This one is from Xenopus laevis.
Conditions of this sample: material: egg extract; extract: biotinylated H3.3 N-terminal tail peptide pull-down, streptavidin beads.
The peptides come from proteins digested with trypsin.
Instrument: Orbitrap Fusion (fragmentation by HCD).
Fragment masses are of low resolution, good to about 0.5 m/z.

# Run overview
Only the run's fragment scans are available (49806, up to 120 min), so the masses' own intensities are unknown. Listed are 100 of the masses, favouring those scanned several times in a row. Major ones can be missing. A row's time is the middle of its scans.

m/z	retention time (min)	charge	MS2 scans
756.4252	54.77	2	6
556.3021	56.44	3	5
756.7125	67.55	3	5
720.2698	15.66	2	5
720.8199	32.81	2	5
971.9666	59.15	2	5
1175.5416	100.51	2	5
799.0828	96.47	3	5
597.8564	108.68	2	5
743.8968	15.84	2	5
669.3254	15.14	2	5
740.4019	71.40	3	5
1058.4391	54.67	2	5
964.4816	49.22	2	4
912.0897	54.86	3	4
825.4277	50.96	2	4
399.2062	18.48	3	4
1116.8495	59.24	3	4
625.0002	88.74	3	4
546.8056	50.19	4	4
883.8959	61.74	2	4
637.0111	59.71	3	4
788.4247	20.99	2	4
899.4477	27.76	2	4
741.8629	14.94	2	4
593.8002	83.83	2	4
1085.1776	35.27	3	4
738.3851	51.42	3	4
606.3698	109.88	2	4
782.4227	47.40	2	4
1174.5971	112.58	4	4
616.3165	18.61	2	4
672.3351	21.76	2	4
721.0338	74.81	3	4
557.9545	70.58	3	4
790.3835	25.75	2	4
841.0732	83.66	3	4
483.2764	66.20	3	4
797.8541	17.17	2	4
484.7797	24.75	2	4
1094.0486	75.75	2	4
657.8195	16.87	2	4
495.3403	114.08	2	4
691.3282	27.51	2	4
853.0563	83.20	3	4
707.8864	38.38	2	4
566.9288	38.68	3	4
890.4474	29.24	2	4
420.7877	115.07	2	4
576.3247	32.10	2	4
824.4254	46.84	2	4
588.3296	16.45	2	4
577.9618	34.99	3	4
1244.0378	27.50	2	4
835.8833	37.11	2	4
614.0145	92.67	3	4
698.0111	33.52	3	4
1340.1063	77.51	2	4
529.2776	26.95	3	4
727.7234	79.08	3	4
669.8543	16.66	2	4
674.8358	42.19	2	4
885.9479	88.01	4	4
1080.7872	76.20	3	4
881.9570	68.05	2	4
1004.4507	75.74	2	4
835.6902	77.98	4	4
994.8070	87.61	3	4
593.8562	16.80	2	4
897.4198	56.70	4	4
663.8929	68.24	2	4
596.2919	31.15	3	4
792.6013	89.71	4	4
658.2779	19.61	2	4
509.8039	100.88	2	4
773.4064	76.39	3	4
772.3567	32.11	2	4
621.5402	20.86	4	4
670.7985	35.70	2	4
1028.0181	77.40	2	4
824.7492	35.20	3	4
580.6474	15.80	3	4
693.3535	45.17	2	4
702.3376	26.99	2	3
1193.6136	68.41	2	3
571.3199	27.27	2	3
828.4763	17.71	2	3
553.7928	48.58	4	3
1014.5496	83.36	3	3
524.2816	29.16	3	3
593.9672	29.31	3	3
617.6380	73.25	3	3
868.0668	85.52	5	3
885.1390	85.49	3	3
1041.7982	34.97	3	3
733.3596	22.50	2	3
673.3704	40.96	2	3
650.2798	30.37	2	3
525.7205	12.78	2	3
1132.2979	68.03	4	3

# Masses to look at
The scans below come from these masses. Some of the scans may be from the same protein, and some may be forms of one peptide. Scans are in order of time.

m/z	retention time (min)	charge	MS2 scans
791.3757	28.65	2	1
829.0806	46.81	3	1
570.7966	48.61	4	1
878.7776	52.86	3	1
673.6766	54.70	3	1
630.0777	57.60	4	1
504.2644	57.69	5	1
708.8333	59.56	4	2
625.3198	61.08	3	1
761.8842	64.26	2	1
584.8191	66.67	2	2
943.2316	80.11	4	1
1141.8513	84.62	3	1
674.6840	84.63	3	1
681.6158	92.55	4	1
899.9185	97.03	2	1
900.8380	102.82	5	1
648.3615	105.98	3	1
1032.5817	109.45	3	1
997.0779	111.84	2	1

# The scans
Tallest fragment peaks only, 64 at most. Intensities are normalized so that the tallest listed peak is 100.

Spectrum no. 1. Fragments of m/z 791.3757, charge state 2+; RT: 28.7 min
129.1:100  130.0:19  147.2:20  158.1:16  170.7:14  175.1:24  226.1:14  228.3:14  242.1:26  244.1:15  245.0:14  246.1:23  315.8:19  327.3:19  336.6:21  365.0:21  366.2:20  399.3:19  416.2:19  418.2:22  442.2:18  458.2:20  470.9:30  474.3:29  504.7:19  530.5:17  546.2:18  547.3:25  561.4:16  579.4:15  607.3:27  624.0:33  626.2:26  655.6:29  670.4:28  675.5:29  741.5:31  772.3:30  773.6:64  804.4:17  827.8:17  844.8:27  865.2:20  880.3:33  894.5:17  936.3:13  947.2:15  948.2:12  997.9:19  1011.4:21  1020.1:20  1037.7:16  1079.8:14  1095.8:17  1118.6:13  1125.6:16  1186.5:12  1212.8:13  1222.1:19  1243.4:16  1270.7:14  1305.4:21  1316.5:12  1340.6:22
Explained peaks: 129.1 = y1-H2O, 147.2 = y1, 242.1 = b2, 579.4 = y5, 772.3 = b8-NH3, 880.3 = y8, 1011.4 = y9, 1125.6 = y10, 1243.4 = b12-H2O, 1340.6 = y13
Best match: QLAGSNMSTLEESSK
Probability correct: 95%
Close rivals: none
Protein: Kinesin-like protein KIF11-B (kif11-b, P28025) (or a close relative)

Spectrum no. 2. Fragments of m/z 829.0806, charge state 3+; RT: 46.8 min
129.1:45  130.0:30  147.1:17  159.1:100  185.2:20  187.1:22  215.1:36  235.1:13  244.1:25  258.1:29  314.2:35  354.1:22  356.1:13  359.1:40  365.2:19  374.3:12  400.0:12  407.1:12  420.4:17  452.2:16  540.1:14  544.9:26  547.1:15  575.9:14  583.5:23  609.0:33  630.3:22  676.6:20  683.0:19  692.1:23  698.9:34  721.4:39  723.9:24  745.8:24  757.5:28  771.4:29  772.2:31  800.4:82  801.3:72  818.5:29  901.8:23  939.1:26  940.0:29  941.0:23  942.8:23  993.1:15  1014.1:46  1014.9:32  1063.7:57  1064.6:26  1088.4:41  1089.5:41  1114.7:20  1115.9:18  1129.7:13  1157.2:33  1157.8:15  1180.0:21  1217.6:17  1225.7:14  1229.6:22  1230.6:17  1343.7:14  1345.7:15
Explained peaks: 129.1 = y1-H2O, 147.1 = y1, 159.1 = W immonium, 359.1 = b3, 365.2 = y3, 544.9 = y10^2, 609.0 = y11^2, 676.6 = y17^3, 698.9 = b11^2, 771.4 = y7, 818.5 = y14^2, 1014.1 = y17^2, 1063.7 = y18^2, 1088.4 = y10
Best match: TAWVFDEKYKKPGYGAYDAFK isolated at M+1
Probability correct: 90%
Close rivals: none
Protein: Eukaryotic translation initiation factor 2 subunit 1 (eif2s1, Q7ZTK4)

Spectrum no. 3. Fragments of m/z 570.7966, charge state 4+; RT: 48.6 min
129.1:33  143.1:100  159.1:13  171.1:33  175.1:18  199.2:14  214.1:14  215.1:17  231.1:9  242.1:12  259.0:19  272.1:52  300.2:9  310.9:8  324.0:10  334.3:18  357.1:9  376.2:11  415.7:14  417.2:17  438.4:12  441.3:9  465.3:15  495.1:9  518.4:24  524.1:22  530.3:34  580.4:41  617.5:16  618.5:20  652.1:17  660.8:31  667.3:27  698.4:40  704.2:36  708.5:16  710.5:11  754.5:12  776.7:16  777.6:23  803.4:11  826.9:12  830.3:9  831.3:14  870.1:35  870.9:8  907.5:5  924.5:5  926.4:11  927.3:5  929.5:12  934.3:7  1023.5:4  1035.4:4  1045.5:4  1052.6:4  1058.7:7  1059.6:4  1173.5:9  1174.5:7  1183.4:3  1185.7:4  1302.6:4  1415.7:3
Explained peaks: 143.1 = a2, 171.1 = b2, 175.1 = y1, 215.1 = b4^2, 272.1 = a3, 300.2 = b3, 334.3 = y5^2, 415.7 = y6^2, 417.2 = y3, 465.3 = y7^2, 518.4 = y12^3, 530.3 = y4, 580.4 = y14^3, 667.3 = y5, 704.2 = y17^3, 708.5 = y11^2, 776.7 = y12^2, 826.9 = y13^2, 830.3 = y6, 870.1 = y14^2, 926.4 = y15^2, 929.5 = y7, 1058.7 = y8, 1059.6 = y8 13C, 1173.5 = y9, 1174.5 = y9 13C, 1415.7 = y11
Best match: GLEEISVHNKDEVYHILER
Probability correct: 99%
Close rivals: none
Protein: Kinesin-like protein KIF11-B (kif11-b, P28025)

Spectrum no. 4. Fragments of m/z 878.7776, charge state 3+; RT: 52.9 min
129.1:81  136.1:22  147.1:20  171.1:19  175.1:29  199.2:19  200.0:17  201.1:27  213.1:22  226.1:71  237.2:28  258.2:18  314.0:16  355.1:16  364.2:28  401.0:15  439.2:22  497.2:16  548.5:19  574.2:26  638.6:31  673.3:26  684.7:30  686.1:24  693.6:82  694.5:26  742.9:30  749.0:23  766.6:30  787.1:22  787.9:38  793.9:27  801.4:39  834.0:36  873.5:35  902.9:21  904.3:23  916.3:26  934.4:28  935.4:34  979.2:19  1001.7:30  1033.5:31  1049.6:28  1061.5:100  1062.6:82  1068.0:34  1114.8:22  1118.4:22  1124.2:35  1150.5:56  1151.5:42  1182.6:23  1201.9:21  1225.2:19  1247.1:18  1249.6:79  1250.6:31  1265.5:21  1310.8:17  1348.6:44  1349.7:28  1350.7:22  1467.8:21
Explained peaks: 129.1 = a1, 175.1 = y1, 574.2 = b5, 673.3 = b6, 693.6 = b12^2, 742.9 = b13^2, 793.9 = b14^2, 801.4 = b7, 934.4 = y8, 1033.5 = a9, 1049.6 = y9, 1061.5 = b9, 1062.6 = b9 13C, 1150.5 = y10, 1151.5 = y10 13C, 1249.6 = y11, 1250.6 = y11 13C, 1348.6 = y12, 1349.7 = y12 13C
Best match: RGVFNVQMEPKVVTDTDETELAR
Probability correct: 90%
Close rivals: none
Protein: Eukaryotic translation initiation factor 2 subunit 1 (eif2s1, Q7ZTK4)

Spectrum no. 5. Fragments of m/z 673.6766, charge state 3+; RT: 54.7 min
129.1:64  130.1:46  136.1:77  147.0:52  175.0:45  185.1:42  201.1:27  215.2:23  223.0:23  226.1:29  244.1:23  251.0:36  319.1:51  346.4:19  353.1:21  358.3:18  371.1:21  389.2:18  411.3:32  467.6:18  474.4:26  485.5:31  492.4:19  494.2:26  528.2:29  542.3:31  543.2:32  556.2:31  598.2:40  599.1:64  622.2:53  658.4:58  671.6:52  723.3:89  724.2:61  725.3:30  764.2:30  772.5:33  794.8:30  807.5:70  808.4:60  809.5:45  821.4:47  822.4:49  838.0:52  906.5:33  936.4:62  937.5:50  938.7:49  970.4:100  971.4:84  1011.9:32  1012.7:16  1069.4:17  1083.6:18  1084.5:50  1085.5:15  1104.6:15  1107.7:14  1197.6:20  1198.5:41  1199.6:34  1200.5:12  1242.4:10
Explained peaks: 129.1 = a1, 136.1 = Y immonium, 175.0 = y1, 226.1 = a2, 244.1 = y2-H2O, 319.1 = y3, 542.3 = b9^2, 599.1 = b10^2, 622.2 = y6, 723.3 = y7, 807.5 = b7, 822.4 = y8, 936.4 = y9, 970.4 = b8, 1083.6 = b9, 1197.6 = b10
Best match: RPPVLEDYINVTSTDGSR
Probability correct: 99%
Close rivals: none
Protein: Chromosome transmission fidelity protein 18 homolog (chtf18, Q6NU40)

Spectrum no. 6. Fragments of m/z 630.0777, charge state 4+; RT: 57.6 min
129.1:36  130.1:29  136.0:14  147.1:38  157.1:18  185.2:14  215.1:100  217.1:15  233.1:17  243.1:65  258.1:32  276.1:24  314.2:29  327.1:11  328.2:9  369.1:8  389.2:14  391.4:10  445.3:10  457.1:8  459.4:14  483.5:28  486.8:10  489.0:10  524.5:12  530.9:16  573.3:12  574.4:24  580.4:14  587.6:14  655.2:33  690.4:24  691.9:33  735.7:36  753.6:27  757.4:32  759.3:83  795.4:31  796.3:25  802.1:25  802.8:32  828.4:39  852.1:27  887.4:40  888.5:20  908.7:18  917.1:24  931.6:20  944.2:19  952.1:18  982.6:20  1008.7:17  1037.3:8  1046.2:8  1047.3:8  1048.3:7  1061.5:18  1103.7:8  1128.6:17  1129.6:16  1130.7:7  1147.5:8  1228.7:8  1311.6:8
Explained peaks: 129.1 = y1-H2O, 136.0 = Y immonium, 147.1 = y1, 215.1 = a2, 243.1 = b2, 258.1 = y2-H2O, 276.1 = y2, 314.2 = b3, 389.2 = y3, 483.5 = y9^2, 573.3 = y5, 580.4 = b10^2, 655.2 = y17^3, 735.7 = y19^3, 757.4 = y7, 759.3 = y20^3, 802.1 = y21^3, 828.4 = y8, 931.6 = y16^2, 1008.7 = b18^2, 1046.2 = y18^2, 1128.6 = y10
Best match: IEALQTHDNHMVYHAALALIEK
Probability correct: 99%
Close rivals: none
Protein: Importin subunit alpha-5 (kpna1, P52170)

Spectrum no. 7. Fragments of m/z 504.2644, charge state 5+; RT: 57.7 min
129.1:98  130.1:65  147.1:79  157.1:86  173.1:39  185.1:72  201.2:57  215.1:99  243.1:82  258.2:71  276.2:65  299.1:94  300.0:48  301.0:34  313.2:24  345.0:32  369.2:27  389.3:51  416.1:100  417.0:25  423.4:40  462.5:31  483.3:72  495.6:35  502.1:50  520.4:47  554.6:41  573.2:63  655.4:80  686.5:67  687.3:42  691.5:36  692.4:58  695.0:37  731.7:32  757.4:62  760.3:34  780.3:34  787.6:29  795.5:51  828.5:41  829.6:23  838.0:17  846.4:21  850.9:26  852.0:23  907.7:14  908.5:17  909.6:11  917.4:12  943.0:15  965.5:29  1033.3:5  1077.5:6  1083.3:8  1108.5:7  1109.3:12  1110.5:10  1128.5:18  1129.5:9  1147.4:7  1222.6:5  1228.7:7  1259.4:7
The same neutral mass as scan 6, at another charge and at about the same time. The peaks in common include scan 6's y1, y2, y3, y5, y7, y8, y9^2 and y10.
Explained peaks: 129.1 = y1-H2O, 147.1 = y1, 215.1 = a2, 243.1 = b2, 276.2 = y2, 389.3 = y3, 483.3 = y9^2, 502.1 = y4, 573.2 = y5, 686.5 = y6, 757.4 = y7, 828.5 = y8, 829.6 = y8 13C, 907.7 = b16-H2O^2, 908.5 = b8, 909.6 = b8 13C, 965.5 = y9, 1128.5 = y10, 1129.5 = y10 13C
Best match: IEALQTHDNHMVYHAALALIEK
Probability correct: 99%
Close rivals: none
Protein: Importin subunit alpha-5 (kpna1, P52170)

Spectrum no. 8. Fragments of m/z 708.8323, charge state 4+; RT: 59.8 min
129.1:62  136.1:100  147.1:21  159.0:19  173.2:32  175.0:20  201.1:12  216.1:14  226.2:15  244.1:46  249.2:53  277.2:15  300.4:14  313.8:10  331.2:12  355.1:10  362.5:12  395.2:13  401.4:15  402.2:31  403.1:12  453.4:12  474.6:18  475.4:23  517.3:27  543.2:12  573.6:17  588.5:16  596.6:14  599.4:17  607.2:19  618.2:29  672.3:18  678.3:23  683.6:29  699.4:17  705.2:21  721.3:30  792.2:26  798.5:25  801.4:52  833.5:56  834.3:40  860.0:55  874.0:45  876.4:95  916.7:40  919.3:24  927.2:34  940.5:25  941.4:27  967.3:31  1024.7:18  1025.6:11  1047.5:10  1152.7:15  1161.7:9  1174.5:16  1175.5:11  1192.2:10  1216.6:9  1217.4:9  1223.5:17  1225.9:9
Explained peaks: no ion series assigned
Best match: unknown

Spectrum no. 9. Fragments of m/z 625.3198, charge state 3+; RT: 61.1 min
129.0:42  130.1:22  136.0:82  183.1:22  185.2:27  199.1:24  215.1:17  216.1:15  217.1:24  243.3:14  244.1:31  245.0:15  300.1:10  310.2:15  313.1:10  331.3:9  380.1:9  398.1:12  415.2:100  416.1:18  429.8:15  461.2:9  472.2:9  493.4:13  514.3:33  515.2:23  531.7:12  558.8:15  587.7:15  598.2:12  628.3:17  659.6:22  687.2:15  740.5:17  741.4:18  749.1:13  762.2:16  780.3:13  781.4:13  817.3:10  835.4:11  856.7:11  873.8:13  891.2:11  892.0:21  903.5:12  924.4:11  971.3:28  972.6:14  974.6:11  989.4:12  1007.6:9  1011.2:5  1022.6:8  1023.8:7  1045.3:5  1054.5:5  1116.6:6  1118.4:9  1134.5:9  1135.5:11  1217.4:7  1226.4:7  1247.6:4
Explained peaks: 129.0 = y1-H2O, 244.1 = y2 or b3, 415.2 = y8^2, 659.6 = y6, 741.4 = y7-NH3, 749.1 = b16-H2O^2, 971.3 = y10
Best match: N(deam)AGRDNTTAAAAVKTADPK isolated at M+1
Probability correct: 70%
Close rivals: DEEDKSGPIYIIVPNGK (prob. 10%); NAGRDN(deam)TTAAAAVKTADPK isolated at M+1 (prob. 5%)
Protein: Chromosome transmission fidelity protein 18 homolog (chtf18, Q6NU40), if the peptide is right

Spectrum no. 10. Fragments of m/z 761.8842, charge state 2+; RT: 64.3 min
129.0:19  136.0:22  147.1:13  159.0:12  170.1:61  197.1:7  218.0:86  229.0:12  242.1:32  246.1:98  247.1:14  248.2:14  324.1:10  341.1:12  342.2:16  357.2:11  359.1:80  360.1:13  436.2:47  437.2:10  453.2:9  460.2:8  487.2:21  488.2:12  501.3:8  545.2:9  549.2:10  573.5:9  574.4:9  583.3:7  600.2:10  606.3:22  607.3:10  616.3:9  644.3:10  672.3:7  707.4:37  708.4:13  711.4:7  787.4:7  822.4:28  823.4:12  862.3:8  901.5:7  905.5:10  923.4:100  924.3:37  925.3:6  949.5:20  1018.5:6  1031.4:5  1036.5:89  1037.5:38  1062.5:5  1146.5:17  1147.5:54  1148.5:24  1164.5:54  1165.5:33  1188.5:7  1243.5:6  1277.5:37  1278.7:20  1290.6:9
Explained peaks: 129.0 = y1-H2O, 147.1 = y1, 218.0 = a2, 229.0 = b2-NH3, 246.1 = b2, 341.1 = b3-H2O, 342.2 = b3-NH3, 359.1 = b3, 360.1 = b3 13C, 436.2 = y4, 437.2 = y4 13C, 453.2 = y9-H2O^2, 487.2 = b4, 549.2 = y5, 583.3 = b5-NH3, 600.2 = b5, 606.3 = y6, 607.3 = y6 13C, 707.4 = y7, 708.4 = y7 13C, 822.4 = y8, 823.4 = y8 13C, 905.5 = y9-H2O, 923.4 = y9, 924.3 = y9 13C, 1018.5 = y10-H2O, 1036.5 = y10, 1037.5 = y10 13C, 1146.5 = y11-H2O, 1147.5 = y11-NH3, 1148.5 = y11-NH3 13C, 1164.5 = y11, 1165.5 = y11 13C, 1277.5 = y12, 1278.7 = y12 13C
Best match: NMLQITDTGIGMTK
Probability correct: 99%
Close rivals: none
Protein: Endoplasmin (hsp90b1.S, Q6PAE3)

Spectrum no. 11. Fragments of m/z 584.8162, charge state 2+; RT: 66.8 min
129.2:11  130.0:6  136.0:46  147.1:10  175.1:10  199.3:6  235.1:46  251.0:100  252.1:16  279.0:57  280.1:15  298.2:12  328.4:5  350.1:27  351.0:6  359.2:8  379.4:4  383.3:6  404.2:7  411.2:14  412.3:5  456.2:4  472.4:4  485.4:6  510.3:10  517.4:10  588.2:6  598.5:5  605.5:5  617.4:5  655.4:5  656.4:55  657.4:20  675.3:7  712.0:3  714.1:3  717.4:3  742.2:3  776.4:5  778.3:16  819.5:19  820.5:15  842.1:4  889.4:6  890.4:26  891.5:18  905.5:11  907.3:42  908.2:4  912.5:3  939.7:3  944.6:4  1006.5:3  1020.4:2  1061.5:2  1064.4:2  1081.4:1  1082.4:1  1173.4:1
Explained peaks: 129.2 = y1-H2O, 136.0 = Y immonium, 147.1 = y1, 251.0 = a2, 279.0 = b2, 350.1 = b3, 351.0 = b3 13C, 359.2 = y3, 472.4 = y4, 656.4 = y6, 657.4 = y6 13C, 819.5 = y7, 890.4 = y8, 891.5 = y8 13C, 905.5 = b8-H2O
Best match: DYAYPSLLVK
Probability correct: 99%
Close rivals: none
Protein: Kinesin-like protein KIF11-B (kif11-b, P28025)

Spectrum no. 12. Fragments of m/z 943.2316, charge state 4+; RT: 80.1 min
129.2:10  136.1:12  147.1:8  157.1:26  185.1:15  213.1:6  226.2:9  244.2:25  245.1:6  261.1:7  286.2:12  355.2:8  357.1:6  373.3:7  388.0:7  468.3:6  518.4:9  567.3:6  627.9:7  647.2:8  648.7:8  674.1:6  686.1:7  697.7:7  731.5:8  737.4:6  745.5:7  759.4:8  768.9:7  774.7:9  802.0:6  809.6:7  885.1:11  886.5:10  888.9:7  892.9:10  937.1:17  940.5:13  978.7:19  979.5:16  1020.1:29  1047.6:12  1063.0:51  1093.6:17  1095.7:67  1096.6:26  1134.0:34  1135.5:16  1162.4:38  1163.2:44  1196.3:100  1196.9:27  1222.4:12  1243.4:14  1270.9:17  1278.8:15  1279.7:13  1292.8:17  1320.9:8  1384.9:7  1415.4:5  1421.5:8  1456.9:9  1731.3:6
Explained peaks: 129.2 = y1-H2O, 147.1 = y1, 157.1 = a2, 185.1 = b2, 244.2 = y2-NH3, 261.1 = y2, 286.2 = b3, 355.2 = b4-H2O, 357.1 = y3-NH3, 468.3 = b5-H2O, 518.4 = y5, 567.3 = b6-H2O, 745.5 = y7, 978.7 = y17^2, 1093.6 = y19^2, 1095.7 = y28^3, 1162.4 = y30^3, 1196.3 = y31^3, 1222.4 = y21^2, 1270.9 = y22-H2O^2, 1320.9 = b23^2, 1384.9 = b24^2, 1415.4 = y24^2
Best match: ALTSLVEQVRDDQEMVGEQRLELQEQVQSGLNK
Probability correct: 99%
Close rivals: none
Protein: Kinesin-like protein KIF11-B (kif11-b, P28025)

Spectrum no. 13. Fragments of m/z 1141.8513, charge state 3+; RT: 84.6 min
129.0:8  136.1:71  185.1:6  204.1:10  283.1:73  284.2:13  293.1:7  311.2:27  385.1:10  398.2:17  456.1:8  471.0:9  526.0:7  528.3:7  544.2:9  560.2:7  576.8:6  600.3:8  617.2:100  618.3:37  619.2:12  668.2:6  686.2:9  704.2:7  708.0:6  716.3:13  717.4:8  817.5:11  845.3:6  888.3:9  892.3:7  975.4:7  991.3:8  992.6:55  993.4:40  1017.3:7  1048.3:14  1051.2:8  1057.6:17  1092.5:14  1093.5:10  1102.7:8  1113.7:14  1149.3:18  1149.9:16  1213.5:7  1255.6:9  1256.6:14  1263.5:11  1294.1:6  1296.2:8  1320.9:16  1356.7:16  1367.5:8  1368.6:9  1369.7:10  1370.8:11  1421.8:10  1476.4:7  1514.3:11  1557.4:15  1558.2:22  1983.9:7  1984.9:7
Explained peaks: 129.0 = y1-H2O, 136.1 = Y immonium, 283.1 = a2, 293.1 = b2-H2O, 311.2 = b2, 398.2 = b3, 600.3 = y5-NH3, 617.2 = y5, 618.3 = y5 13C, 716.3 = y6, 991.3 = y8, 992.6 = y17^2, 1092.5 = y9, 1093.5 = y9 13C, 1113.7 = y19^2, 1149.3 = y20^2, 1255.6 = y10, 1263.5 = y22^2, 1320.9 = y23^2, 1557.4 = y28^2, 1983.9 = y17, 1984.9 = y17 13C
Best match: YFSGEEADDIALEPEMGKDAYTFQVPNMQK
Probability correct: 90%
Close rivals: none
Protein: Importin subunit alpha-5 (kpna1, P52170)

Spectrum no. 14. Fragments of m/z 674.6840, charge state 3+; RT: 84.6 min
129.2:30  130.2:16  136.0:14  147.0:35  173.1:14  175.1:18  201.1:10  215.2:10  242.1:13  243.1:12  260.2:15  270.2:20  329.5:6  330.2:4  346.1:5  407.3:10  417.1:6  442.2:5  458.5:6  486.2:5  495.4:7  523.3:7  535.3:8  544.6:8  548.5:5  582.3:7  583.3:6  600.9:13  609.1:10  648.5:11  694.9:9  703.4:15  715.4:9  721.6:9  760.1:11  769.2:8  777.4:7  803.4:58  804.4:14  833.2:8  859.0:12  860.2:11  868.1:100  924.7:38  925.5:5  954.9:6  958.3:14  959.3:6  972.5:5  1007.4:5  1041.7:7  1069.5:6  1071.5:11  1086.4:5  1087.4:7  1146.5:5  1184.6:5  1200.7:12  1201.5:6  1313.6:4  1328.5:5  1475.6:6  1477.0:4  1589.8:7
Explained peaks: 129.2 = y1-H2O, 147.0 = y1 or a2, 175.1 = b2, 242.1 = y2-H2O, 260.2 = y2, 270.2 = b3-H2O, 407.3 = y3, 417.1 = b4, 486.2 = b5-H2O, 495.4 = y8-H2O^2, 535.3 = y4, 648.5 = y5, 703.4 = y11^2, 760.1 = y12^2, 803.4 = y13^2, 859.0 = y14-H2O^2, 868.1 = y14^2, 924.7 = y15^2, 1007.4 = y8
Best match: SSIESLLREEDDLQFLK
Probability correct: 99%
Close rivals: none
Protein: E3 ubiquitin/ISG15 ligase TRIM25 isoform X1 (trim25.S, A0A1L8END8)

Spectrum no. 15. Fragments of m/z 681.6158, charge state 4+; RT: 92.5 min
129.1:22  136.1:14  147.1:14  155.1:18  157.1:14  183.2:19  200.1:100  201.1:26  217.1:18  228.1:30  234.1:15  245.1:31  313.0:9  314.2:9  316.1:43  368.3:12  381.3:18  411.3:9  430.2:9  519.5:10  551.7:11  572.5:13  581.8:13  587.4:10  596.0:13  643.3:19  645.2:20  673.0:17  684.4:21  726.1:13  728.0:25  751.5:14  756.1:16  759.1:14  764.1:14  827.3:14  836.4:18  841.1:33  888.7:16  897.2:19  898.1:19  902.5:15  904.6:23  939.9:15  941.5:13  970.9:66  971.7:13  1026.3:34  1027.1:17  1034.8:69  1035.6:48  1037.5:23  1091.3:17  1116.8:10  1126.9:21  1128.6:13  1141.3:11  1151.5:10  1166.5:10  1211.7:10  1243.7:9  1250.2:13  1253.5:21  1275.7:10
Explained peaks: 129.1 = y1-H2O, 136.1 = Y immonium, 147.1 = y1, 200.1 = a2, 217.1 = y2-NH3, 228.1 = b2, 234.1 = y2, 381.3 = y3, 519.5 = y9^2, 643.3 = y5, 726.1 = y12^2, 728.0 = y18^3, 751.5 = y19^3, 897.2 = y15^2, 970.9 = y16^2, 1034.8 = y17^2, 1037.5 = y9, 1091.3 = y18^2, 1126.9 = y19^2
Best match: NLDEAIQFINDREKPLALYVFSK
Probability correct: 99%
Close rivals: none
Protein: Aldehyde dehydrogenase (aldh3a2.S, Q6GR28)

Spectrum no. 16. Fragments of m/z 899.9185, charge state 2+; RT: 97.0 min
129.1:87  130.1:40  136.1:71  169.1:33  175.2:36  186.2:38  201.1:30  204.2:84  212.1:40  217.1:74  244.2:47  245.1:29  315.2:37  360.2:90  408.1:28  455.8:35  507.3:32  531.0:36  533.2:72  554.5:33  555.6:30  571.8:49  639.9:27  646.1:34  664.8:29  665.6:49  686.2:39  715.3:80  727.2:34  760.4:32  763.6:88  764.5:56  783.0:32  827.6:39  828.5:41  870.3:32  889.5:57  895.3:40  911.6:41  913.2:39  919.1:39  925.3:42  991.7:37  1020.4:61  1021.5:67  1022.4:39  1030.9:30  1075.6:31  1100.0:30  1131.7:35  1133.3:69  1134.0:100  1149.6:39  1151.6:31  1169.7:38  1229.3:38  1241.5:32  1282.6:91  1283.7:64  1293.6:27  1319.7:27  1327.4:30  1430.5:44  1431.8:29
Explained peaks: 129.1 = y1-H2O, 204.2 = y2, 533.2 = y5, 715.3 = y12^2, 760.4 = y7, 889.5 = y8, 1020.4 = y9, 1282.6 = y11, 1283.7 = y11 13C
Best match: ASNPFDFMENISLEGK
Probability correct: 98%
Close rivals: none
Protein: ribonucleoside-diphosphate reductase (rrm2.2.L, Q801Q4)

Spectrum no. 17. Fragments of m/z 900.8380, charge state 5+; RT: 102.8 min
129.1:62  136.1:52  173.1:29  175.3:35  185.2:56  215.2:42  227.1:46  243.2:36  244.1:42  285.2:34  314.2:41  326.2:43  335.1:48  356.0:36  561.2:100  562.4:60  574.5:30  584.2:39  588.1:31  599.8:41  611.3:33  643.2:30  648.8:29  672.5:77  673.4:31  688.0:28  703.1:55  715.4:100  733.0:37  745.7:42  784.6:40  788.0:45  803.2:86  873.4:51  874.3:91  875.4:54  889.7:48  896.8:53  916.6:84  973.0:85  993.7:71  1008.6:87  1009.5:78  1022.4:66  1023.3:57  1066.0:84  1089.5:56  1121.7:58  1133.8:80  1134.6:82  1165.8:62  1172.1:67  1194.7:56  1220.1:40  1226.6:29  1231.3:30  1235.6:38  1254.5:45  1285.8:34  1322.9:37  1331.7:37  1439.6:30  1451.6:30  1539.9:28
Explained peaks: 136.1 = Y immonium, 215.2 = a2, 243.2 = b2, 314.2 = b3, 335.1 = y3, 561.2 = y5, 803.2 = y7, 874.3 = y8, 875.4 = y8 13C, 916.6 = b16^2, 973.0 = b17^2, 1008.6 = b18^2, 1022.4 = b9, 1121.7 = b20^2, 1331.7 = b23^2, 1439.6 = b25-H2O^2
Best match: IEALQTHDNHMVYHAALALIEKYFSGEEADDIALEPEMGK isolated at M+1
Probability correct: 90%
Close rivals: none
Protein: Importin subunit alpha-5 (kpna1, P52170)

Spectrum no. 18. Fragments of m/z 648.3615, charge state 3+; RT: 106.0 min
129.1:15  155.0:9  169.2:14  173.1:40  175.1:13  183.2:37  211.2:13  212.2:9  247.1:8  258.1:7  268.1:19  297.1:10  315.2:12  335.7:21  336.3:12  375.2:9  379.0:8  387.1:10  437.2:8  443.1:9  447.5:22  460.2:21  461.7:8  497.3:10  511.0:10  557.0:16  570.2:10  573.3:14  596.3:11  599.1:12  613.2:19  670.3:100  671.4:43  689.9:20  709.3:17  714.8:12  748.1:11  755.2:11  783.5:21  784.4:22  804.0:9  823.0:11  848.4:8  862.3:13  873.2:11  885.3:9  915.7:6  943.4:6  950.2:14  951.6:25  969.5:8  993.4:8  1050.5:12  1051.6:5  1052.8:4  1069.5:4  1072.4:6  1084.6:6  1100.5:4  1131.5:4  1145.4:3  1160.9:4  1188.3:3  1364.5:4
Explained peaks: 175.1 = y1, 247.1 = b2, 335.7 = y6^2, 375.2 = b3, 443.1 = y4-NH3, 460.2 = y4, 497.3 = y9^2, 573.3 = y5, 670.3 = y6, 671.4 = y6 13C, 783.5 = y7, 885.3 = b16^2, 950.2 = b8, 1050.5 = y10, 1051.6 = y10 13C
Best match: VM(ox)QEEIFGPLLPIVSVR
Probability correct: 99%
Close rivals: none
Protein: Aldehyde dehydrogenase (aldh3a2.S, Q6GR28)

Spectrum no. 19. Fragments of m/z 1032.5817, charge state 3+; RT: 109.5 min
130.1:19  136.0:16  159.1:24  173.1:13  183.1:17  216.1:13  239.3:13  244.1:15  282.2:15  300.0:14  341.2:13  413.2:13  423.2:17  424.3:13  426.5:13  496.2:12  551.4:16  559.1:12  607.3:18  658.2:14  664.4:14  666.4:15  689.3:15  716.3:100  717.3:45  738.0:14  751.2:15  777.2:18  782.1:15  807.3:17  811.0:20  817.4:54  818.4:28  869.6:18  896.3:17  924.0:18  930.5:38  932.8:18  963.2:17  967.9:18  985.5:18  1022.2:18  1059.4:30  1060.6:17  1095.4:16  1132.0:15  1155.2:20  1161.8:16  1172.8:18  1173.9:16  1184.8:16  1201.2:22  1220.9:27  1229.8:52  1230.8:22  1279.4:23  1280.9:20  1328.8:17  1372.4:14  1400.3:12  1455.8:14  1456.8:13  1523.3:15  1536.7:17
Explained peaks: 159.1 = a2, 423.2 = y3, 551.4 = b6-H2O, 664.4 = b7-H2O, 716.3 = y6, 717.3 = y6 13C, 811.0 = b16^2, 817.4 = y7, 818.4 = y7 13C, 930.5 = y8, 1059.4 = y9, 1095.4 = y20^2, 1172.8 = y10, 1173.9 = y10 13C, 1220.9 = b12, 1229.8 = y11, 1230.8 = y11 13C, 1328.8 = y12, 1455.8 = y27^2
Best match: SVPIATLKPSILPMATM(ox)VGIELTPPVTFR
Probability correct: 45%
Close rivals: SVPIATLKPSILPM(ox)ATMVGIELTPPVTFR (prob. 45%)
The site of the modification is ambiguous.
Protein: Nucleoplasmin (npm2.L, Q6GQG6)

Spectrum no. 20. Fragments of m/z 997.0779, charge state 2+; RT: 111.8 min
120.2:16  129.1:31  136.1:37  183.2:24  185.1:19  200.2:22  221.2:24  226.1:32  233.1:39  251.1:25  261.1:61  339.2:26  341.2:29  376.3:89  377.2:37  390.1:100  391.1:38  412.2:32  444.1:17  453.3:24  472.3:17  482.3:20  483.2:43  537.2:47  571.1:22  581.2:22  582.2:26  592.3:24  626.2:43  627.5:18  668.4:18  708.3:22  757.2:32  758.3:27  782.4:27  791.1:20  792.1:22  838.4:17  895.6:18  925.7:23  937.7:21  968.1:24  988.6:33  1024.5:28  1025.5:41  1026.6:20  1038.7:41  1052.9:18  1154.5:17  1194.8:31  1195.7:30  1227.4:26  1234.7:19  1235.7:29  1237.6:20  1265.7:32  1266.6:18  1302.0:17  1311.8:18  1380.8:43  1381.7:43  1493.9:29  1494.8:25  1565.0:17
Explained peaks: 341.2 = b3-NH3, 412.2 = b4-NH3, 472.3 = a5, 482.3 = b5-H2O, 483.2 = b5-NH3, 626.2 = y5, 782.4 = b8-NH3, 838.4 = y7, 925.7 = y8, 1038.7 = y9, 1194.8 = y11, 1195.7 = y11 13C, 1237.6 = b13-NH3, 1265.7 = y12, 1266.6 = y12 13C, 1380.8 = y13, 1381.7 = y13 13C, 1493.9 = y14, 1494.8 = y14 13C, 1565.0 = y15
Best match: QTQAAIDAGVLSVLPQLLR
Probability correct: 99%
Close rivals: none
Protein: Importin subunit alpha-5 (kpna1, P52170) (or a close relative)

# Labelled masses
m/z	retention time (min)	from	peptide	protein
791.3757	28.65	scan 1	QLAGSNMSTLEESSK	kif11-b (or a close relative)
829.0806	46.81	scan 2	TAWVFDEKYKKPGYGAYDAFK isolated at M+1	eif2s1
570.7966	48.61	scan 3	GLEEISVHNKDEVYHILER	kif11-b
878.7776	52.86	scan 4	RGVFNVQMEPKVVTDTDETELAR	eif2s1
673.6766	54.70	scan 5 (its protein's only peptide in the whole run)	RPPVLEDYINVTSTDGSR	chtf18 (rests on one peptide)
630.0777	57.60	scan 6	IEALQTHDNHMVYHAALALIEK	kpna1
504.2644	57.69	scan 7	IEALQTHDNHMVYHAALALIEK	kpna1
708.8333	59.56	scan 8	not assigned	-
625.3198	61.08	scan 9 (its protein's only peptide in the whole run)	N(deam)AGRDNTTAAAAVKTADPK isolated at M+1 (uncertain)	chtf18, if the peptide is right (rests on one peptide)
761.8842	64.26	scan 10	NMLQITDTGIGMTK	hsp90b1.S
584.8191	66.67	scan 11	DYAYPSLLVK	kif11-b
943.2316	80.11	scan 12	ALTSLVEQVRDDQEMVGEQRLELQEQVQSGLNK	kif11-b
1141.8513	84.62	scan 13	YFSGEEADDIALEPEMGKDAYTFQVPNMQK	kpna1
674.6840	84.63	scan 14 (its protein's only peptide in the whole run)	SSIESLLREEDDLQFLK	trim25.S (rests on one peptide)
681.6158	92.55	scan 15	NLDEAIQFINDREKPLALYVFSK	aldh3a2.S
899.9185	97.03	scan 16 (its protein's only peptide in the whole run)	ASNPFDFMENISLEGK	rrm2.2.L (rests on one peptide)
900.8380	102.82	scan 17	IEALQTHDNHMVYHAALALIEKYFSGEEADDIALEPEMGK isolated at M+1	kpna1
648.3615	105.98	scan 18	VM(ox)QEEIFGPLLPIVSVR	aldh3a2.S
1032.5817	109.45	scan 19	SVPIATLKPSILPMATM(ox)VGIELTPPVTFR (site uncertain)	npm2.L
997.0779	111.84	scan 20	QTQAAIDAGVLSVLPQLLR	kpna1 (or a close relative)

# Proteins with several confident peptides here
- Scans 1, 3, 11 and 12: 4 peptides of Kinesin-like protein KIF11-B (kif11-b, P28025). These scans cover residues 198-216, 796-810, 887-919 and 942-951 of its 1067 residues. 1 of the peptides could also come from a close relative.
- Scans 2 and 4: 2 peptides of Eukaryotic translation initiation factor 2 subunit 1 (eif2s1, Q7ZTK4). These scans cover residues 134-154 and 266-288 of its 315 residues.
- Scans 6, 7, 13, 17 and 20: 4 peptides of Importin subunit alpha-5 (kpna1, P52170). These scans cover residues 320-338 and 466-517 of its 522 residues. 1 of the peptides could also come from a close relative.
- Scans 15 and 18: 2 peptides of Aldehyde dehydrogenase (aldh3a2.S, Q6GR28). These scans cover residues 327-366 of its 506 residues.